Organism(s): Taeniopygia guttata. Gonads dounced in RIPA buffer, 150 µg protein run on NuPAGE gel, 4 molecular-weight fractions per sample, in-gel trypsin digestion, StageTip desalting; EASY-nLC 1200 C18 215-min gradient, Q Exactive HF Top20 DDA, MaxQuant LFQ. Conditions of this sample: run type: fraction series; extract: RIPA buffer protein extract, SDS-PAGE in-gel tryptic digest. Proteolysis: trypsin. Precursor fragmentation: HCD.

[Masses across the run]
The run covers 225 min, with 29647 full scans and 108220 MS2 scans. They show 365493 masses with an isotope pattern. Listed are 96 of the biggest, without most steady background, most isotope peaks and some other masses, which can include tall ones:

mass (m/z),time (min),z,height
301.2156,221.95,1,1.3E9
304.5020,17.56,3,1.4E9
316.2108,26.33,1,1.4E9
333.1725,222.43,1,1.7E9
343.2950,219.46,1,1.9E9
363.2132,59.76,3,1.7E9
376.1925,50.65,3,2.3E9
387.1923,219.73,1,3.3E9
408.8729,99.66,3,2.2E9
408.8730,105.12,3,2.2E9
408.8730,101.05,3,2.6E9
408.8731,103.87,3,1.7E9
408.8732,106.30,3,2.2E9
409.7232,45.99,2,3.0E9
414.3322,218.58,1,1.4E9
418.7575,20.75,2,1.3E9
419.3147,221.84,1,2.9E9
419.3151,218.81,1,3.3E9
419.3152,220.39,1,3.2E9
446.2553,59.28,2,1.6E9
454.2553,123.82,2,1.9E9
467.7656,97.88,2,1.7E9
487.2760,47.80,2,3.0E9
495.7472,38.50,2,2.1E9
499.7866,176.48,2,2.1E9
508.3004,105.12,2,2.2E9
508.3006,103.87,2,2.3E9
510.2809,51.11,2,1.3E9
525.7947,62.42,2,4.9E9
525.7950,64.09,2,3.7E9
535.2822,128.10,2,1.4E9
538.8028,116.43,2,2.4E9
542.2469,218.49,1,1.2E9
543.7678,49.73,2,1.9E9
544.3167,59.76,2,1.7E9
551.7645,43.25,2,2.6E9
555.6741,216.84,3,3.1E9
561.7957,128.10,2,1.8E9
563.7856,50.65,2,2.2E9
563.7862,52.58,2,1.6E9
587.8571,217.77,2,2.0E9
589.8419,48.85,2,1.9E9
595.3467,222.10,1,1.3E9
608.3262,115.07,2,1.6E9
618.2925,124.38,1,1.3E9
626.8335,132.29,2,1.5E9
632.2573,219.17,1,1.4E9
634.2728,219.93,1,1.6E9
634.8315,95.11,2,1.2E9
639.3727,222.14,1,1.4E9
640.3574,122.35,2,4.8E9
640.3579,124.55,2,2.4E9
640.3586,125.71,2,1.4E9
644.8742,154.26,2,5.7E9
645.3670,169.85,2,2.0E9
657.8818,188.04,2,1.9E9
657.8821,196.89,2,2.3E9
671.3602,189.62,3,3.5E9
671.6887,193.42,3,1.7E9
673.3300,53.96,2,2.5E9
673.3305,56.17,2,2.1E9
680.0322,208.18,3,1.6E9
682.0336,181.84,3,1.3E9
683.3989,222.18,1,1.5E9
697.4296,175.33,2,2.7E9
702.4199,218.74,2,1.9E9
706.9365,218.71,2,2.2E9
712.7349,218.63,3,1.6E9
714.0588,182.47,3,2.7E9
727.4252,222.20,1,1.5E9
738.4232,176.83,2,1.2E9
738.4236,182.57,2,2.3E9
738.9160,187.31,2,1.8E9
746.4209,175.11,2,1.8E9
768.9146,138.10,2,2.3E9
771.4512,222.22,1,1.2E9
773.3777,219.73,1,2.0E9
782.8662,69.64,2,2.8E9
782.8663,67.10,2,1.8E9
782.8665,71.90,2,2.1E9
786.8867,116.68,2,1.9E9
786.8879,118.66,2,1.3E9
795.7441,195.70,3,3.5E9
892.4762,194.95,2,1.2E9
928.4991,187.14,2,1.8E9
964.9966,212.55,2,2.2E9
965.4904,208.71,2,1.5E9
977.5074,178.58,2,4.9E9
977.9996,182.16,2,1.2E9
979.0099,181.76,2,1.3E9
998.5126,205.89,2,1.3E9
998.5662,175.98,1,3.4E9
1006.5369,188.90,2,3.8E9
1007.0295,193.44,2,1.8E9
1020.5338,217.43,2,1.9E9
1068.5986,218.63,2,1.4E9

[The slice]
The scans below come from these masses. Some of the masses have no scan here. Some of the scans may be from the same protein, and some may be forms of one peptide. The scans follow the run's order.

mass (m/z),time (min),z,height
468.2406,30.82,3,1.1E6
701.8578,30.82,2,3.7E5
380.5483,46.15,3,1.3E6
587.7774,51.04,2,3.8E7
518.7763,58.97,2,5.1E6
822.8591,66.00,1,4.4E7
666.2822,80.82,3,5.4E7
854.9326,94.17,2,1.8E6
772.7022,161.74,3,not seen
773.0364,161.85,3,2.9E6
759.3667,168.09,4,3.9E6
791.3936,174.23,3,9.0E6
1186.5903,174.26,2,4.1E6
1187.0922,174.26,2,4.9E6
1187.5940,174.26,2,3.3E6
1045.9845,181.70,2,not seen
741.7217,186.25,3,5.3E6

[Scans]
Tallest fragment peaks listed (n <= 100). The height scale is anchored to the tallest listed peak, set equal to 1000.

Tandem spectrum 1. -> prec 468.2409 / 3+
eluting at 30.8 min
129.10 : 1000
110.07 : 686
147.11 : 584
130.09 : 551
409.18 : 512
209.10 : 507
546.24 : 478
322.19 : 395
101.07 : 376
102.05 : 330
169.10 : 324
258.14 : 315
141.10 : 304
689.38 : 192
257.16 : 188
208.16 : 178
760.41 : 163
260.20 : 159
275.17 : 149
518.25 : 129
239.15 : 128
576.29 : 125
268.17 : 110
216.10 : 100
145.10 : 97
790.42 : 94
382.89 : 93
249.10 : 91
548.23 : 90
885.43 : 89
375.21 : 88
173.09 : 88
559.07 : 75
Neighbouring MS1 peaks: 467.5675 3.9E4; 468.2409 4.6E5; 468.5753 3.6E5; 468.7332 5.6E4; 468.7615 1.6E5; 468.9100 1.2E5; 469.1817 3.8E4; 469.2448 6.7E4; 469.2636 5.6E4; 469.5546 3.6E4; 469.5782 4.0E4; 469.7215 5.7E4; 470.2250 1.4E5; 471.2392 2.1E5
Candidate peptides:
1. [+42.0106]-THQHPALTAEQK: high
Source protein: Fructose-bisphosphate aldolase (ALDOC, A0A674H108)
Peak assignments:
- 147.11: y1
- 275.17: y2
- 576.29: y5
- 689.38: y6
- 760.41: y7
- 409.18: b3
- 546.24: b4
- 129.10: y1-H2O
- 130.09: y1-NH3
- 257.16: y2-H2O
- 258.14: y2-NH3
- 518.25: a4
- 141.10: int(PA-CO)
- 145.10: int(TA-CO)
- 169.10: int(PA)
- 173.09: int(TA)
- 101.07: immonium Q
- 102.05: immonium E
- 110.07: immonium H

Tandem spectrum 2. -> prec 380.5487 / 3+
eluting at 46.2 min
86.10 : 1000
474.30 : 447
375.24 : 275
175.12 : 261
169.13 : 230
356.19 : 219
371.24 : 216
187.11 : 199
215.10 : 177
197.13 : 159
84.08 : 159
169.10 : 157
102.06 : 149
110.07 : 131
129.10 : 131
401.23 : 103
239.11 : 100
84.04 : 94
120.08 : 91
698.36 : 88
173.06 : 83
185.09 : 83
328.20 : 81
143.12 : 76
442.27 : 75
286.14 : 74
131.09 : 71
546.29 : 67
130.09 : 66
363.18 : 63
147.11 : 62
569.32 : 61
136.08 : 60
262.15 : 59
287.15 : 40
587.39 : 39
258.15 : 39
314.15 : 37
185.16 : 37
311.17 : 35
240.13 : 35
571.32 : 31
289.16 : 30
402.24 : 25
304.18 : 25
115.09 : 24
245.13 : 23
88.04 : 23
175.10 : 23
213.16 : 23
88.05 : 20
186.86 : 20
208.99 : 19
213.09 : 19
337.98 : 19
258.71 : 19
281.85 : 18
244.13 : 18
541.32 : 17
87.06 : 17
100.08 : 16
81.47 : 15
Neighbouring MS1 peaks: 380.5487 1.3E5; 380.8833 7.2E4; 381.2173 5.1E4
Candidate peptides:
1. FRPPAEAPVR: high
Source protein: Neudesin neurotrophic factor (NENF, A0A674HJH3)
Peak assignments:
- 175.12: y1
- 371.24: y3
- 442.27: y4
- 571.32: y5
- 304.18: b2
- 401.23: b3
- 569.32: b5
- 698.36: b6
- 287.15: b2-NH3
- 541.32: a5
- 84.04: immonium E-H2O
- 102.06: immonium E
- 120.08: immonium F

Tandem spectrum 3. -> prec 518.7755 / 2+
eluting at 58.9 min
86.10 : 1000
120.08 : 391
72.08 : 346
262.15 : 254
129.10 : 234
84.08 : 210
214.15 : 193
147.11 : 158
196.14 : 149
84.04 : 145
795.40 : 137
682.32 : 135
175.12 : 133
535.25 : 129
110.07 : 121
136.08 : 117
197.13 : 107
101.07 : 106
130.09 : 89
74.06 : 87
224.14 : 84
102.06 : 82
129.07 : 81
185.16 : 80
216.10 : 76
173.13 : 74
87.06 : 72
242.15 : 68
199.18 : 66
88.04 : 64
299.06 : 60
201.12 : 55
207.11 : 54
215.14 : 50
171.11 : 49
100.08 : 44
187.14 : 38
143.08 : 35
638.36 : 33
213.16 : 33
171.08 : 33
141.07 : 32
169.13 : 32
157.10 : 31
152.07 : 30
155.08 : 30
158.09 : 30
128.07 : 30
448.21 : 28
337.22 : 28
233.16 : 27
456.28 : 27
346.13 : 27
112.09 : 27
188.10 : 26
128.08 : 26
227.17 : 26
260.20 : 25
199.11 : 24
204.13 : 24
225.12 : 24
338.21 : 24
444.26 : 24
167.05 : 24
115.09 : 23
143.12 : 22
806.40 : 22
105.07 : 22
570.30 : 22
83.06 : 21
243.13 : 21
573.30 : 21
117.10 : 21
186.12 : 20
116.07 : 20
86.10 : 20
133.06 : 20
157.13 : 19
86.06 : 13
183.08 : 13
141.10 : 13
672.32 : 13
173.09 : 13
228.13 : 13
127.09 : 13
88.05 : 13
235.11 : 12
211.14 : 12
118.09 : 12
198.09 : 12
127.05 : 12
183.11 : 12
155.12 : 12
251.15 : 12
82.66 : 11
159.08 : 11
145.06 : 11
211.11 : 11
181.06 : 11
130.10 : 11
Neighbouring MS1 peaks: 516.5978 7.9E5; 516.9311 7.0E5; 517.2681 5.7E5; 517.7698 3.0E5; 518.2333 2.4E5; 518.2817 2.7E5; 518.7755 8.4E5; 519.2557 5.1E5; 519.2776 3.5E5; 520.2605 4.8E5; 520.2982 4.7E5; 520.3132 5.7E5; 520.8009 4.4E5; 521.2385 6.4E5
Candidate peptides:
1. QILFSADSR: high
Source protein: Fructose-bisphosphate aldolase (ALDOC, A0A674H108)
Peak assignments:
- 175.12: y1
- 262.15: y2
- 448.21: y4
- 535.25: y5
- 682.32: y6
- 795.40: y7
- 242.15: b2
- 158.09: y1-NH3
- 216.10: y4-NH3++
- 224.14: b2-H2O
- 225.12: b2-NH3
- 337.22: b3-H2O
- 338.21: b3-NH3
- 101.07: a1
- 214.15: a2
- 141.07: int(SA-H2O)
- 159.08: int(SA)
- 199.18: int(IL-CO)
- 207.11: int(FS-CO)
- 227.17: int(IL)
- 235.11: int(FS)
- 84.04: immonium Q-NH3
- 86.10: immonium L/I
- 88.04: immonium D
- 112.09: immonium R-NH3
- 120.08: immonium F

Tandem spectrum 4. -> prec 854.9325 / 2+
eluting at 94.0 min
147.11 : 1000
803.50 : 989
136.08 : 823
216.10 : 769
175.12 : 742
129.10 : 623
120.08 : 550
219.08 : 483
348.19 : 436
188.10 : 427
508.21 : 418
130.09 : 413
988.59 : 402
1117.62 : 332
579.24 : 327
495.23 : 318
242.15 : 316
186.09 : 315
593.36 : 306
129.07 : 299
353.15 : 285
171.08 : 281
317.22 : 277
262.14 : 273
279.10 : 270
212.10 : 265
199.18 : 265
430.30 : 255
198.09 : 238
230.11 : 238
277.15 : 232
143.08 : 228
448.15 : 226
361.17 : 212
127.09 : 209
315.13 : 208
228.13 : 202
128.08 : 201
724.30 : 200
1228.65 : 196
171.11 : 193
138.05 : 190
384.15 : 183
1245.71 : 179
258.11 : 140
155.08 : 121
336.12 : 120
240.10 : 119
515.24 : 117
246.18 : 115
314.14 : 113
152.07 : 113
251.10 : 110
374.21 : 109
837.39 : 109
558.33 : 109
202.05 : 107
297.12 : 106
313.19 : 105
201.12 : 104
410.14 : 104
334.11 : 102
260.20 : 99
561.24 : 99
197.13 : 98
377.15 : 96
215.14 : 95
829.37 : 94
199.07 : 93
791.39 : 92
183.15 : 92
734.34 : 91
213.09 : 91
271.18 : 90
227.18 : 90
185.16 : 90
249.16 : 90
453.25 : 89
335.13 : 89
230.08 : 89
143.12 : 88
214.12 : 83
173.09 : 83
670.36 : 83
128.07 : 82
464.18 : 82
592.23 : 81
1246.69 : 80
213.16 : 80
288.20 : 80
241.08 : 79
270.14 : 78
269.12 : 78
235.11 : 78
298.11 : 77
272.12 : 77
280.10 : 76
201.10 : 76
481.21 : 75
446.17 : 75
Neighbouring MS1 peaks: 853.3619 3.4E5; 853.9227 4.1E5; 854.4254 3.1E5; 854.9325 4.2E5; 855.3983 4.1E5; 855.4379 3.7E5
Candidate peptides:
1. YDGQQEGQPIYLAVK: high
Source protein: Neudesin neurotrophic factor (NENF, A0A674HJH3)
Peak assignments:
- 147.11: y1
- 246.18: y2
- 317.22: y3
- 430.30: y4
- 593.36: y5
- 803.50: y7
- 988.59: y9
- 1117.62: y10
- 279.10: b2
- 336.12: b3
- 464.18: b4
- 129.10: y1-H2O
- 130.09: y1-NH3
- 1228.65: y11-NH3
- 446.17: b4-H2O
- 251.10: a2
- 297.12: int(QEG-H2O)
- 315.13: int(QEG)
- 348.19: int(YLA)
- 374.21: int(PIY)
- 558.33: int(PIYLA)
- 136.08: immonium Y

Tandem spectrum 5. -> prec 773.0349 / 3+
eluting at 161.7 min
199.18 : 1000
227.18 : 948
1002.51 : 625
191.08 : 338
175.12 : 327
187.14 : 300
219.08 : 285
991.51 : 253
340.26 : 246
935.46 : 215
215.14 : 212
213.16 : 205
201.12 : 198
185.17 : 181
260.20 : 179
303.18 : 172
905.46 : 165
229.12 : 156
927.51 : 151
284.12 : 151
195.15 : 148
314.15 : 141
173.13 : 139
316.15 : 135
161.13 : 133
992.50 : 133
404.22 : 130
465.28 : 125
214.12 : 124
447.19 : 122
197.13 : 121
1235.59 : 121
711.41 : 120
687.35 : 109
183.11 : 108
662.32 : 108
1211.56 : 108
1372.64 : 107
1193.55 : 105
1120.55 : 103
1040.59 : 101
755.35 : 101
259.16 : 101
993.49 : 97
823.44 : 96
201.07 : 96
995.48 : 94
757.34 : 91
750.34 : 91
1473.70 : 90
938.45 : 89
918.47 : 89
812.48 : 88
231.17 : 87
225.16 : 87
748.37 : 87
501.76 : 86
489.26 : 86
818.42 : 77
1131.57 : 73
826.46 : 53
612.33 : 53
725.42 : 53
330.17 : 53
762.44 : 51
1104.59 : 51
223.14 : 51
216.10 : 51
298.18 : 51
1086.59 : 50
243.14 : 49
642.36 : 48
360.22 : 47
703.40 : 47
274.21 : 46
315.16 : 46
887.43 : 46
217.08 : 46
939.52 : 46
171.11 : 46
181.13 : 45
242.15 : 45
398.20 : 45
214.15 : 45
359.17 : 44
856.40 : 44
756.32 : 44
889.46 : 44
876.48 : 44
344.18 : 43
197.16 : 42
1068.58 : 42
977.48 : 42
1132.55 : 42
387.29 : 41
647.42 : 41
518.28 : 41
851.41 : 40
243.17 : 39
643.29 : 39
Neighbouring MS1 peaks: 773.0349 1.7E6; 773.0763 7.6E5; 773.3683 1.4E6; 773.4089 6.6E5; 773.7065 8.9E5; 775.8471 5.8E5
Candidate peptides:
1. MSLDPADLTHDTTGLTEEELK isolated at M+1: high
Source protein: Neudesin neurotrophic factor (NENF, A0A674HJH3)
Peak assignments:
- 260.20: y2
- 518.28: y4
- 748.37: y6
- 918.47: y8
- 1120.55: y10
- 1235.59: y11
- 1372.64: y12
- 1473.70: y13
- 851.41: y15++
- 935.46: y17++
- 219.08: b2
- 447.19: b4
- 243.17: y2-NH3
- 315.16: y5-H2O++
- 1002.51: y9-NH3
- 501.76: y9-NH3++
- 201.07: b2-H2O
- 314.15: b3-H2O
- 191.08: a2
- 284.12: int(DPA)
- 316.15: int(SLD)
- 344.18: int(LTE)

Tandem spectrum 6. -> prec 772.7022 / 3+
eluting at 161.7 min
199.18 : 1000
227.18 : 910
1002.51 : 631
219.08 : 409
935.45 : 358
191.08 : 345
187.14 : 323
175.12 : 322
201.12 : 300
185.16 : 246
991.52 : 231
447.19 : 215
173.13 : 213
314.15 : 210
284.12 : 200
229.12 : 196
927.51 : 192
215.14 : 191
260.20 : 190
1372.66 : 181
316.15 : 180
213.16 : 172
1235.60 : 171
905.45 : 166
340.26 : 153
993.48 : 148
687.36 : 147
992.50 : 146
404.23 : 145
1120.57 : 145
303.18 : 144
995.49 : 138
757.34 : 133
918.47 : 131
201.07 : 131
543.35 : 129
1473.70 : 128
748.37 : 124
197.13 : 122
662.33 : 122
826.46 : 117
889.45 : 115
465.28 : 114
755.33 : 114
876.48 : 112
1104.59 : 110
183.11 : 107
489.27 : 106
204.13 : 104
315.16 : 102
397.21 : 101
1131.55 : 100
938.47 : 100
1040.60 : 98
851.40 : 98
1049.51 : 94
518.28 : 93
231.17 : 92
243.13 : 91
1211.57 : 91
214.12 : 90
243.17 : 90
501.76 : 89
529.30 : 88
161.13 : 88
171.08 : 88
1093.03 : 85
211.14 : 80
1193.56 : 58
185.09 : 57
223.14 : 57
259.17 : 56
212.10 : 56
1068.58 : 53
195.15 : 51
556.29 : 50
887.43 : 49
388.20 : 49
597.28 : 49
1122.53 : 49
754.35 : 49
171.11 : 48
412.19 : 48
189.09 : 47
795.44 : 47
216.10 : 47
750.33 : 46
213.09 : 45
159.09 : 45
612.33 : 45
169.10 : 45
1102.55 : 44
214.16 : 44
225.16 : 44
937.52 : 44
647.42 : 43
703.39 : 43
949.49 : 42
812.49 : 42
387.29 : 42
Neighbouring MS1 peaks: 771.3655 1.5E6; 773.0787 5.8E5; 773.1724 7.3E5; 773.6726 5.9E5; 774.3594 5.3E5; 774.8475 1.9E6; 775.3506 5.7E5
Candidate peptides:
1. MSLDPADLTHDTTGLTEEELK: high
Source protein: Neudesin neurotrophic factor (NENF, A0A674HJH3)
Peak assignments:
- 260.20: y2
- 518.28: y4
- 748.37: y6
- 918.47: y8
- 1120.57: y10
- 1235.60: y11
- 1372.66: y12
- 1473.70: y13
- 851.40: y15++
- 935.45: y17++
- 1049.51: y19++
- 1093.03: y20++
- 219.08: b2
- 447.19: b4
- 243.17: y2-NH3
- 315.16: y5-H2O++
- 501.76: y9-NH3++
- 1102.55: y10-H2O
- 201.07: b2-H2O
- 314.15: b3-H2O
- 191.08: a2
- 284.12: int(DPA)
- 316.15: int(SLD)
- 397.21: int(LDPA)

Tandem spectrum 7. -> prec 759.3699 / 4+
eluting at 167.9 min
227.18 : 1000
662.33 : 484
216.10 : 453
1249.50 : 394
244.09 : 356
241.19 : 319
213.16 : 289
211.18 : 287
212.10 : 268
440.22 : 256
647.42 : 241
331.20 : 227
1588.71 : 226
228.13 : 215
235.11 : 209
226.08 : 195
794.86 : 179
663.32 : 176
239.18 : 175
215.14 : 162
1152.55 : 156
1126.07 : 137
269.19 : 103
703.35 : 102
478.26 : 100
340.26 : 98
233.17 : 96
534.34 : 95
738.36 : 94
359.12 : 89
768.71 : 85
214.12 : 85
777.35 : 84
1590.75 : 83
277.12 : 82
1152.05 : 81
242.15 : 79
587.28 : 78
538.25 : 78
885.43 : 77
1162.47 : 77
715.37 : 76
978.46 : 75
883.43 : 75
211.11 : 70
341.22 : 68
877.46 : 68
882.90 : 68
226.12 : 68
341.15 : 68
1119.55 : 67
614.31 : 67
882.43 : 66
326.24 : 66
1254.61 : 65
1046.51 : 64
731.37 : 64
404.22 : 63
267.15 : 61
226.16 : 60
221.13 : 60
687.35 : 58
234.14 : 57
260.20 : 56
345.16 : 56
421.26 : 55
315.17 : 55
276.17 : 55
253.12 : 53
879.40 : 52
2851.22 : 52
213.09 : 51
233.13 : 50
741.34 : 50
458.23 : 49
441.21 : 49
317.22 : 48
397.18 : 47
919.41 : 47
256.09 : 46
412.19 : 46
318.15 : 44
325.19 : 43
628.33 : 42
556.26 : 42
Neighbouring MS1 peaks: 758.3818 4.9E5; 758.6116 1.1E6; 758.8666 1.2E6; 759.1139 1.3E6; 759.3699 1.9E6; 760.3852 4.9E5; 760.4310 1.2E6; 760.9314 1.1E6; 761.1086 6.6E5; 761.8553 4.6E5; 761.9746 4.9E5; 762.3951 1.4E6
Candidate peptides:
1. ILNEDGSPNLDFKPEDQPHFSIKDEF isolated at M+3: fairly high
Source protein: Neudesin neurotrophic factor (NENF, A0A674HJH3)
Peak assignments:
- 538.25: y4
- 738.36: y6
- 885.43: y7
- 1119.55: y9
- 1588.71: y13
- 794.86: y13++
- 1046.51: y17++
- 1152.05: y19++
- 227.18: b2
- 341.22: b3
- 277.12: y2-H2O
- 1152.55: y19++ isotope

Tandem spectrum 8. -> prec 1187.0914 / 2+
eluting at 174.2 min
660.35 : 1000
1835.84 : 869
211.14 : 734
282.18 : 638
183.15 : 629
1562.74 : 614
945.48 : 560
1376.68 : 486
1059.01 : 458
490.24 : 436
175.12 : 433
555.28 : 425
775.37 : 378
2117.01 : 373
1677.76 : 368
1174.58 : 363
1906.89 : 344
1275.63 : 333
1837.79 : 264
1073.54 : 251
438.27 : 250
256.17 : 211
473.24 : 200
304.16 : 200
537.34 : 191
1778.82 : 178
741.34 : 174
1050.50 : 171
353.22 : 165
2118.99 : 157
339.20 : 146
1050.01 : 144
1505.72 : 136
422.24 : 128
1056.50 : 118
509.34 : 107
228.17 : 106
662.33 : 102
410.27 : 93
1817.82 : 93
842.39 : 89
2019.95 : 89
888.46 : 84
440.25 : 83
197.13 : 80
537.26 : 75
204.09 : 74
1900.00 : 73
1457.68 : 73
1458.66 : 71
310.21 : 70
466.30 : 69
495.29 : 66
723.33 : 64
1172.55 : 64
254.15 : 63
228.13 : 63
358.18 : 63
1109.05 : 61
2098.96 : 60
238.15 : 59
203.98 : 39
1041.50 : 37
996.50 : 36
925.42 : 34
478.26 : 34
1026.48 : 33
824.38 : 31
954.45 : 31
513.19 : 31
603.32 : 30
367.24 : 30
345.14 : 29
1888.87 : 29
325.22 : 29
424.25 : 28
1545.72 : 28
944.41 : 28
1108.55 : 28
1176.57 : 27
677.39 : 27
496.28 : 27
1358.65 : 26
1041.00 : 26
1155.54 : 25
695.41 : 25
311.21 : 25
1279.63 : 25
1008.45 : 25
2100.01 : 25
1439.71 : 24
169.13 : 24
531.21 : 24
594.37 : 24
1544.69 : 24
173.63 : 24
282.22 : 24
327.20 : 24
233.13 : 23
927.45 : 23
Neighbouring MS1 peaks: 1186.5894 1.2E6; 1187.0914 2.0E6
Candidate peptides:
1. GVVPLAGTDGETTTQGLDGLWER isolated at M+1: high
Source protein: Fructose-bisphosphate aldolase (ALDOC, A0A674H108)
Peak assignments:
- 175.12: y1
- 304.16: y2
- 490.24: y3
- 603.32: y4
- 660.35: y5
- 775.37: y6
- 888.46: y7
- 945.48: y8
- 1073.54: y9
- 1174.58: y10
- 1275.63: y11
- 1376.68: y12
- 1505.72: y13
- 1562.74: y14
- 1677.76: y15
- 1778.82: y16
- 1835.84: y17
- 1906.89: y18
- 2019.95: y19
- 2117.01: y20
- 1059.01: y20++
- 1108.55: y21++
- 256.17: b3
- 353.22: b4
- 466.30: b5
- 537.34: b6
- 695.41: b8
- 996.50: b11
- 1056.50: y9-NH3
- 1545.72: y14-NH3
- 1817.82: y17-H2O
- 1888.87: y18-H2O
- 1050.01: y20-H2O++
- 1050.50: y20-NH3++
- 238.15: b3-H2O
- 228.17: a3
- 325.22: a4
- 509.34: a6
- 169.13: int(VP-CO)
- 183.15: int(PL-CO)
- 197.13: int(VP)
- 211.14: int(PL)
- 282.18: int(PLA)
- 310.21: int(VPL)
- 339.20: int(PLAG)
- 345.14: int(AGTD)
- 440.25: int(PLAGT)
- 555.28: int(PLAGTD)
- 1109.05: y21++ isotope

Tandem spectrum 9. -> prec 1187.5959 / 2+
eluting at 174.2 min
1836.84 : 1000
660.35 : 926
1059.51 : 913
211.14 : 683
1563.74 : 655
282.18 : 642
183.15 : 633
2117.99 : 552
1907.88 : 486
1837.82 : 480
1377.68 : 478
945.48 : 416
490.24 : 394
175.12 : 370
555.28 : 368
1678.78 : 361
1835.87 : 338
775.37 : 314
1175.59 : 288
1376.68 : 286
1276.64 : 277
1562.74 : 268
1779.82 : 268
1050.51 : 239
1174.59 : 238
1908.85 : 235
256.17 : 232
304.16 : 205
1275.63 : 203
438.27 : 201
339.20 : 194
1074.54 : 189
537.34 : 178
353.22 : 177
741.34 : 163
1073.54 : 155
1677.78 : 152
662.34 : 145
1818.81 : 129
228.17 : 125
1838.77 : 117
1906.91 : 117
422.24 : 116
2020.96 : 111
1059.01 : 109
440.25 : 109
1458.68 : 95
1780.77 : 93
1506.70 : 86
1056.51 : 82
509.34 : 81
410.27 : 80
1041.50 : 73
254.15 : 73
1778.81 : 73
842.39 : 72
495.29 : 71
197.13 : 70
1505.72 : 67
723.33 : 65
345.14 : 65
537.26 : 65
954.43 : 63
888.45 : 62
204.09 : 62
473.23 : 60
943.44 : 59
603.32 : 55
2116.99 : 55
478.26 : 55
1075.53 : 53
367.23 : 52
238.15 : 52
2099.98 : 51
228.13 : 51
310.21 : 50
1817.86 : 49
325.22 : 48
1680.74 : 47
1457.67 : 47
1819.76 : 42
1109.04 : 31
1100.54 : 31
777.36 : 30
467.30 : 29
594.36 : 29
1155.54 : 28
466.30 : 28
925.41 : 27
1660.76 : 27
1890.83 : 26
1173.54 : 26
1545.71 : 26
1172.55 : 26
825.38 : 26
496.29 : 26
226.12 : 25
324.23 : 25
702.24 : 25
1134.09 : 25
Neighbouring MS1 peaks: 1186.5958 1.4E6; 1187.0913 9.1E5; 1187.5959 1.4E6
Candidate peptides:
1. GVVPLAGTDGETTTQGLDGLWER isolated at M+2: fairly high
Source protein: Fructose-bisphosphate aldolase (ALDOC, A0A674H108)
Peak assignments:
- 175.12: y1
- 304.16: y2
- 490.24: y3
- 603.32: y4
- 660.35: y5
- 775.37: y6
- 888.45: y7
- 945.48: y8
- 1073.54: y9
- 1174.59: y10
- 1275.63: y11
- 1376.68: y12
- 1505.72: y13
- 1562.74: y14
- 1677.78: y15
- 1778.81: y16
- 2116.99: y20
- 1059.01: y20++
- 256.17: b3
- 353.22: b4
- 466.30: b5
- 537.34: b6
- 594.36: b7
- 1056.51: y9-NH3
- 1545.71: y14-NH3
- 1660.76: y15-NH3
- 1818.81: y17-NH3
- 2099.98: y20-NH3
- 1050.51: y20-NH3++
- 238.15: b3-H2O
- 228.17: a3
- 325.22: a4
- 509.34: a6
- 282.18: int(PLA)
- 310.21: int(VPL)
- 339.20: int(PLAG)
- 345.14: int(AGTD)
- 440.25: int(PLAGT)
- 555.28: int(PLAGTD)
- 1059.51: y20++ isotope
- 1074.54: y9 isotope
- 1175.59: y10 isotope
- 1276.64: y11 isotope
- 1377.68: y12 isotope
- 1563.74: y14 isotope
- 1678.78: y15 isotope
- 1779.82: y16 isotope
- 2117.99: y20 isotope

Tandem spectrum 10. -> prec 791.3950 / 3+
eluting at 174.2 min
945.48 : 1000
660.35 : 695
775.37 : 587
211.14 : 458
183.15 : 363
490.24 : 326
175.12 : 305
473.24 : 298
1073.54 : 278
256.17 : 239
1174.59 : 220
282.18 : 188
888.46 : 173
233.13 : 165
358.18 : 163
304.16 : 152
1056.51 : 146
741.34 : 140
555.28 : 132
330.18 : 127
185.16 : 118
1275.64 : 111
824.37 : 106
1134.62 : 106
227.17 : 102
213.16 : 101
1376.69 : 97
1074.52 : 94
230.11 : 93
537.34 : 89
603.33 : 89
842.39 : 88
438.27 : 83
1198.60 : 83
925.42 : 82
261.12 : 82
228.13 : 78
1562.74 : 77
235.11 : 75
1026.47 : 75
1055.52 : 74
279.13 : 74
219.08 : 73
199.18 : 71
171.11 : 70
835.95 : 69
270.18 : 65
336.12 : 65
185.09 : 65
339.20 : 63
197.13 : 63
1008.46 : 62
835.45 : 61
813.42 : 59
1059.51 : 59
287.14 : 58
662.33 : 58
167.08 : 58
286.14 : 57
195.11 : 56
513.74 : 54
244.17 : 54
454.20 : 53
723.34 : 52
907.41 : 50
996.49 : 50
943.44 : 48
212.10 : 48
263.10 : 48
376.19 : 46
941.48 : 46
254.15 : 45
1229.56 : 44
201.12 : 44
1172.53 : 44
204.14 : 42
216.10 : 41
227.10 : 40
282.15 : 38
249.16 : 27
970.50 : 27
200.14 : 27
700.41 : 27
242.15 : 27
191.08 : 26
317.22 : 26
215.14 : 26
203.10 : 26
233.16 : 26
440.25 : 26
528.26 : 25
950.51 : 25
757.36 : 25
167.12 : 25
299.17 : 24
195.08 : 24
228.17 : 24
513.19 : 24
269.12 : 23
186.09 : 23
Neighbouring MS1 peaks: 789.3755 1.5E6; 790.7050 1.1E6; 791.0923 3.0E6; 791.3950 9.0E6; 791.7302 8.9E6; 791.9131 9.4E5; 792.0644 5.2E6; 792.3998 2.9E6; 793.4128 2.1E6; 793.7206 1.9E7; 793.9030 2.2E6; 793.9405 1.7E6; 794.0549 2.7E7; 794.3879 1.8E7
Candidate peptides:
1. GVVPLAGTDGETTTQGLDGLWER: high
Source protein: Fructose-bisphosphate aldolase (ALDOC, A0A674H108)
Peak assignments:
- 175.12: y1
- 304.16: y2
- 490.24: y3
- 603.33: y4
- 660.35: y5
- 775.37: y6
- 888.46: y7
- 945.48: y8
- 473.24: y8++
- 1073.54: y9
- 1174.59: y10
- 1275.64: y11
- 1376.69: y12
- 1562.74: y14
- 256.17: b3
- 537.34: b6
- 996.49: b11
- 1198.60: b13
- 287.14: y2-NH3
- 757.36: y6-H2O
- 1055.52: y9-H2O
- 1056.51: y9-NH3
- 528.26: y9-H2O++
- 228.17: a3
- 171.11: int(GL)
- 183.15: int(PL-CO)
- 185.09: int(TT-H2O)
- 186.09: int(QG)
- 197.13: int(VP)
- 203.10: int(TT)
- 211.14: int(PL)
- 212.10: int(TQ-H2O)
- 230.11: int(TQ)
- 242.15: int(LAG)
- 282.18: int(PLA)
- 286.14: int(GLD)
- 299.17: int(QGL)
- 339.20: int(PLAG)
- 440.25: int(PLAGT)
- 555.28: int(PLAGTD)

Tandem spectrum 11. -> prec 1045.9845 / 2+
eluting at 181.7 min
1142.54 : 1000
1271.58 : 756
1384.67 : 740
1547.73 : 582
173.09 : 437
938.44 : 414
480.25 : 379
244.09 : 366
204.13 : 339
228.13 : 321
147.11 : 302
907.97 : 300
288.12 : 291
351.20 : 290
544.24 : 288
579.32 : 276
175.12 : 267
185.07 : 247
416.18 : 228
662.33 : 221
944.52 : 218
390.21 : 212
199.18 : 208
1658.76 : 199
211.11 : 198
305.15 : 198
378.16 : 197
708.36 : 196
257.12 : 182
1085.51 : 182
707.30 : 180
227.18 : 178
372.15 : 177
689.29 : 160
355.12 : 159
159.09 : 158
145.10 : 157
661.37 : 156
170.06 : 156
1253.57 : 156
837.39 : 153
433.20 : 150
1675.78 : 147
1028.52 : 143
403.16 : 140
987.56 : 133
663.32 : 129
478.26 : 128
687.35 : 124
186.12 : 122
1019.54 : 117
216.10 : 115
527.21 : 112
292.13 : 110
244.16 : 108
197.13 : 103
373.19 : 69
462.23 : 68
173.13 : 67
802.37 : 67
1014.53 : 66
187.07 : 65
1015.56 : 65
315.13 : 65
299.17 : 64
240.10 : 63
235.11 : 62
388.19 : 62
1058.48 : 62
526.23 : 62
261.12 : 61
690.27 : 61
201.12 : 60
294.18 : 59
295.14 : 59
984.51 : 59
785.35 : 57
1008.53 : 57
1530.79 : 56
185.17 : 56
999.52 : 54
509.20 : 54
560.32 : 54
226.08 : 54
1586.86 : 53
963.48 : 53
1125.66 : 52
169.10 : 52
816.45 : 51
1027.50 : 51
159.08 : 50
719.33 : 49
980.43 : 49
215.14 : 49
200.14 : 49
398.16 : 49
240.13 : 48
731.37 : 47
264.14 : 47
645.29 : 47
Candidate peptides:
1. TADQQYLEGFTEEVEGFK: high
Source protein: Hsp90 co-chaperone Cdc37 (A0A674HPR3)
Peak assignments:
- 147.11: y1
- 294.18: y2
- 351.20: y3
- 480.25: y4
- 579.32: y5
- 708.36: y6
- 837.39: y7
- 938.44: y8
- 1085.51: y9
- 1142.54: y10
- 1271.58: y11
- 1384.67: y12
- 1547.73: y13
- 1675.78: y14
- 173.09: b2
- 288.12: b3
- 416.18: b4
- 544.24: b5
- 707.30: b6
- 462.23: y4-H2O
- 1253.57: y11-H2O
- 1658.76: y14-NH3
- 398.16: b4-H2O
- 526.23: b5-H2O
- 527.21: b5-NH3
- 689.29: b6-H2O
- 690.27: b6-NH3
- 802.37: b7-H2O
- 145.10: a2
- 159.08: int(AD-CO)
- 187.07: int(AD)
- 216.10: int(DQ-CO)
- 244.09: int(DQ)
- 257.12: int(QQ)
- 264.14: int(QY-CO)
- 292.13: int(QY)
- 315.13: int(ADQ)
- 372.15: int(DQQ)
- 378.16: int(FTE)

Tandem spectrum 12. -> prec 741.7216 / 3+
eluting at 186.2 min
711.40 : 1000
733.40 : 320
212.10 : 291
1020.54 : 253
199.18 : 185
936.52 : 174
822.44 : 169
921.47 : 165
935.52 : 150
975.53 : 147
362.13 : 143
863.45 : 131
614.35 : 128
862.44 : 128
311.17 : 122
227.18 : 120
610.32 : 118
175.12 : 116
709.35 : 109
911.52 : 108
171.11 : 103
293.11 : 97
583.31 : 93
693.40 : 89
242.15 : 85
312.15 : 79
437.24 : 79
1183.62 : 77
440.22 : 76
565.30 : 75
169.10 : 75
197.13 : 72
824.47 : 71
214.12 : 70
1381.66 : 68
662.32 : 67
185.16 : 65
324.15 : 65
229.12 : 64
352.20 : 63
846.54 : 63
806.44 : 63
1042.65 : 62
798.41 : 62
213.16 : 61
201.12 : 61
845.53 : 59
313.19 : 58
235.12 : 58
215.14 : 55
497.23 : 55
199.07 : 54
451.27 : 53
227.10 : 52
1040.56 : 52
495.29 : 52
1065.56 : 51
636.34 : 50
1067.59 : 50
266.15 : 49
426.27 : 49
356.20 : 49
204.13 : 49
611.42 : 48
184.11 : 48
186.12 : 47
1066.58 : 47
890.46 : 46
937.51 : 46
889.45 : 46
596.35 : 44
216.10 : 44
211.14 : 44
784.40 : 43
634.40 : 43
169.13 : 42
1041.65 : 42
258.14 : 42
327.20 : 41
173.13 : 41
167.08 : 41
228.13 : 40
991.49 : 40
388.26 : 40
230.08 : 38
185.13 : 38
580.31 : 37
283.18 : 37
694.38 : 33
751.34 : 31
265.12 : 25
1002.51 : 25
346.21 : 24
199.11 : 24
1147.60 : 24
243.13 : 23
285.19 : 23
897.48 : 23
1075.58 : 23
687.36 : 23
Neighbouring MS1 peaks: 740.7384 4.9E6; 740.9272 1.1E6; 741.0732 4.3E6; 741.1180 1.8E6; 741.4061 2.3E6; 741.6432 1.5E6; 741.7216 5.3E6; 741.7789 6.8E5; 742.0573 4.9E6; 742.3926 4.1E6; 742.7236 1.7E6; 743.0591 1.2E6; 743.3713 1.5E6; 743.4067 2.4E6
Candidate peptides:
1. LGPGGLDPVDVYESLPPELQK: high
Source protein: Hsp90 co-chaperone Cdc37 (A0A674HPR3)
Peak assignments:
- 388.26: y3
- 614.35: y5
- 711.40: y6
- 356.20: y6++
- 911.52: y8
- 1040.56: y9
- 709.35: y12++
- 171.11: b2
- 495.29: b6
- 610.32: b7
- 806.44: b9
- 921.47: b10
- 1020.54: b11
- 1183.62: b12
- 258.14: y2-NH3
- 596.35: y5-H2O
- 693.40: y6-H2O
- 694.38: y6-NH3
- 798.41: y14-H2O++
- 1002.51: b11-H2O
- 1381.66: b14-H2O
- 212.10: int(GPG)
- 228.13: int(GGL)
- 324.15: int(PPE)
- 437.24: int(LPPE)
- 440.22: int(PGGLD)
- 565.30: int(PPELQ)

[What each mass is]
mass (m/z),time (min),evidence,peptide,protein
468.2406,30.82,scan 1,[+42.0106]-THQHPALTAEQK,ALDOC
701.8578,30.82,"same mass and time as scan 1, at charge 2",[+42.0106]-THQHPALTAEQK,ALDOC
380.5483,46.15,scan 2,FRPPAEAPVR,NENF
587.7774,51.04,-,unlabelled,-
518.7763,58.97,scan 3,QILFSADSR,ALDOC
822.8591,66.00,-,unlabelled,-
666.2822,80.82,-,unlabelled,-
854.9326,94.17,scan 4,YDGQQEGQPIYLAVK,NENF
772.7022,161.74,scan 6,MSLDPADLTHDTTGLTEEELK,NENF
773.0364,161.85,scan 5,MSLDPADLTHDTTGLTEEELK isolated at M+1,NENF
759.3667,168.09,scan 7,ILNEDGSPNLDFKPEDQPHFSIKDEF isolated at M+3,NENF
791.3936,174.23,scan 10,GVVPLAGTDGETTTQGLDGLWER,ALDOC
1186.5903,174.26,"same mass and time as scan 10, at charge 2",GVVPLAGTDGETTTQGLDGLWER,ALDOC
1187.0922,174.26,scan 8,GVVPLAGTDGETTTQGLDGLWER isolated at M+1,ALDOC
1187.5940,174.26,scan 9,GVVPLAGTDGETTTQGLDGLWER isolated at M+2,ALDOC
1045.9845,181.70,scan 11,TADQQYLEGFTEEVEGFK,Hsp90 co-chaperone Cdc37 (A0A674HPR3)
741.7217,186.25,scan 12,LGPGGLDPVDVYESLPPELQK,Hsp90 co-chaperone Cdc37 (A0A674HPR3)

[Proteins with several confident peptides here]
- Scans 1, 3, 8, 9 and 10: 3 peptides of Fructose-bisphosphate aldolase (ALDOC, A0A674H108). These scans cover residues 2-13, 61-69 and 112-134 of its 364 residues.
- Scans 2, 4, 5, 6 and 7: 4 peptides of Neudesin neurotrophic factor (NENF, A0A674HJH3). These scans cover residues 41-50, 60-74, 108-128 and 152-177 of its 177 residues.
- Scans 11 and 12: 2 peptides of Hsp90 co-chaperone Cdc37 (A0A674HPR3). These scans cover residues 317-334 and 361-381 of its 446 residues.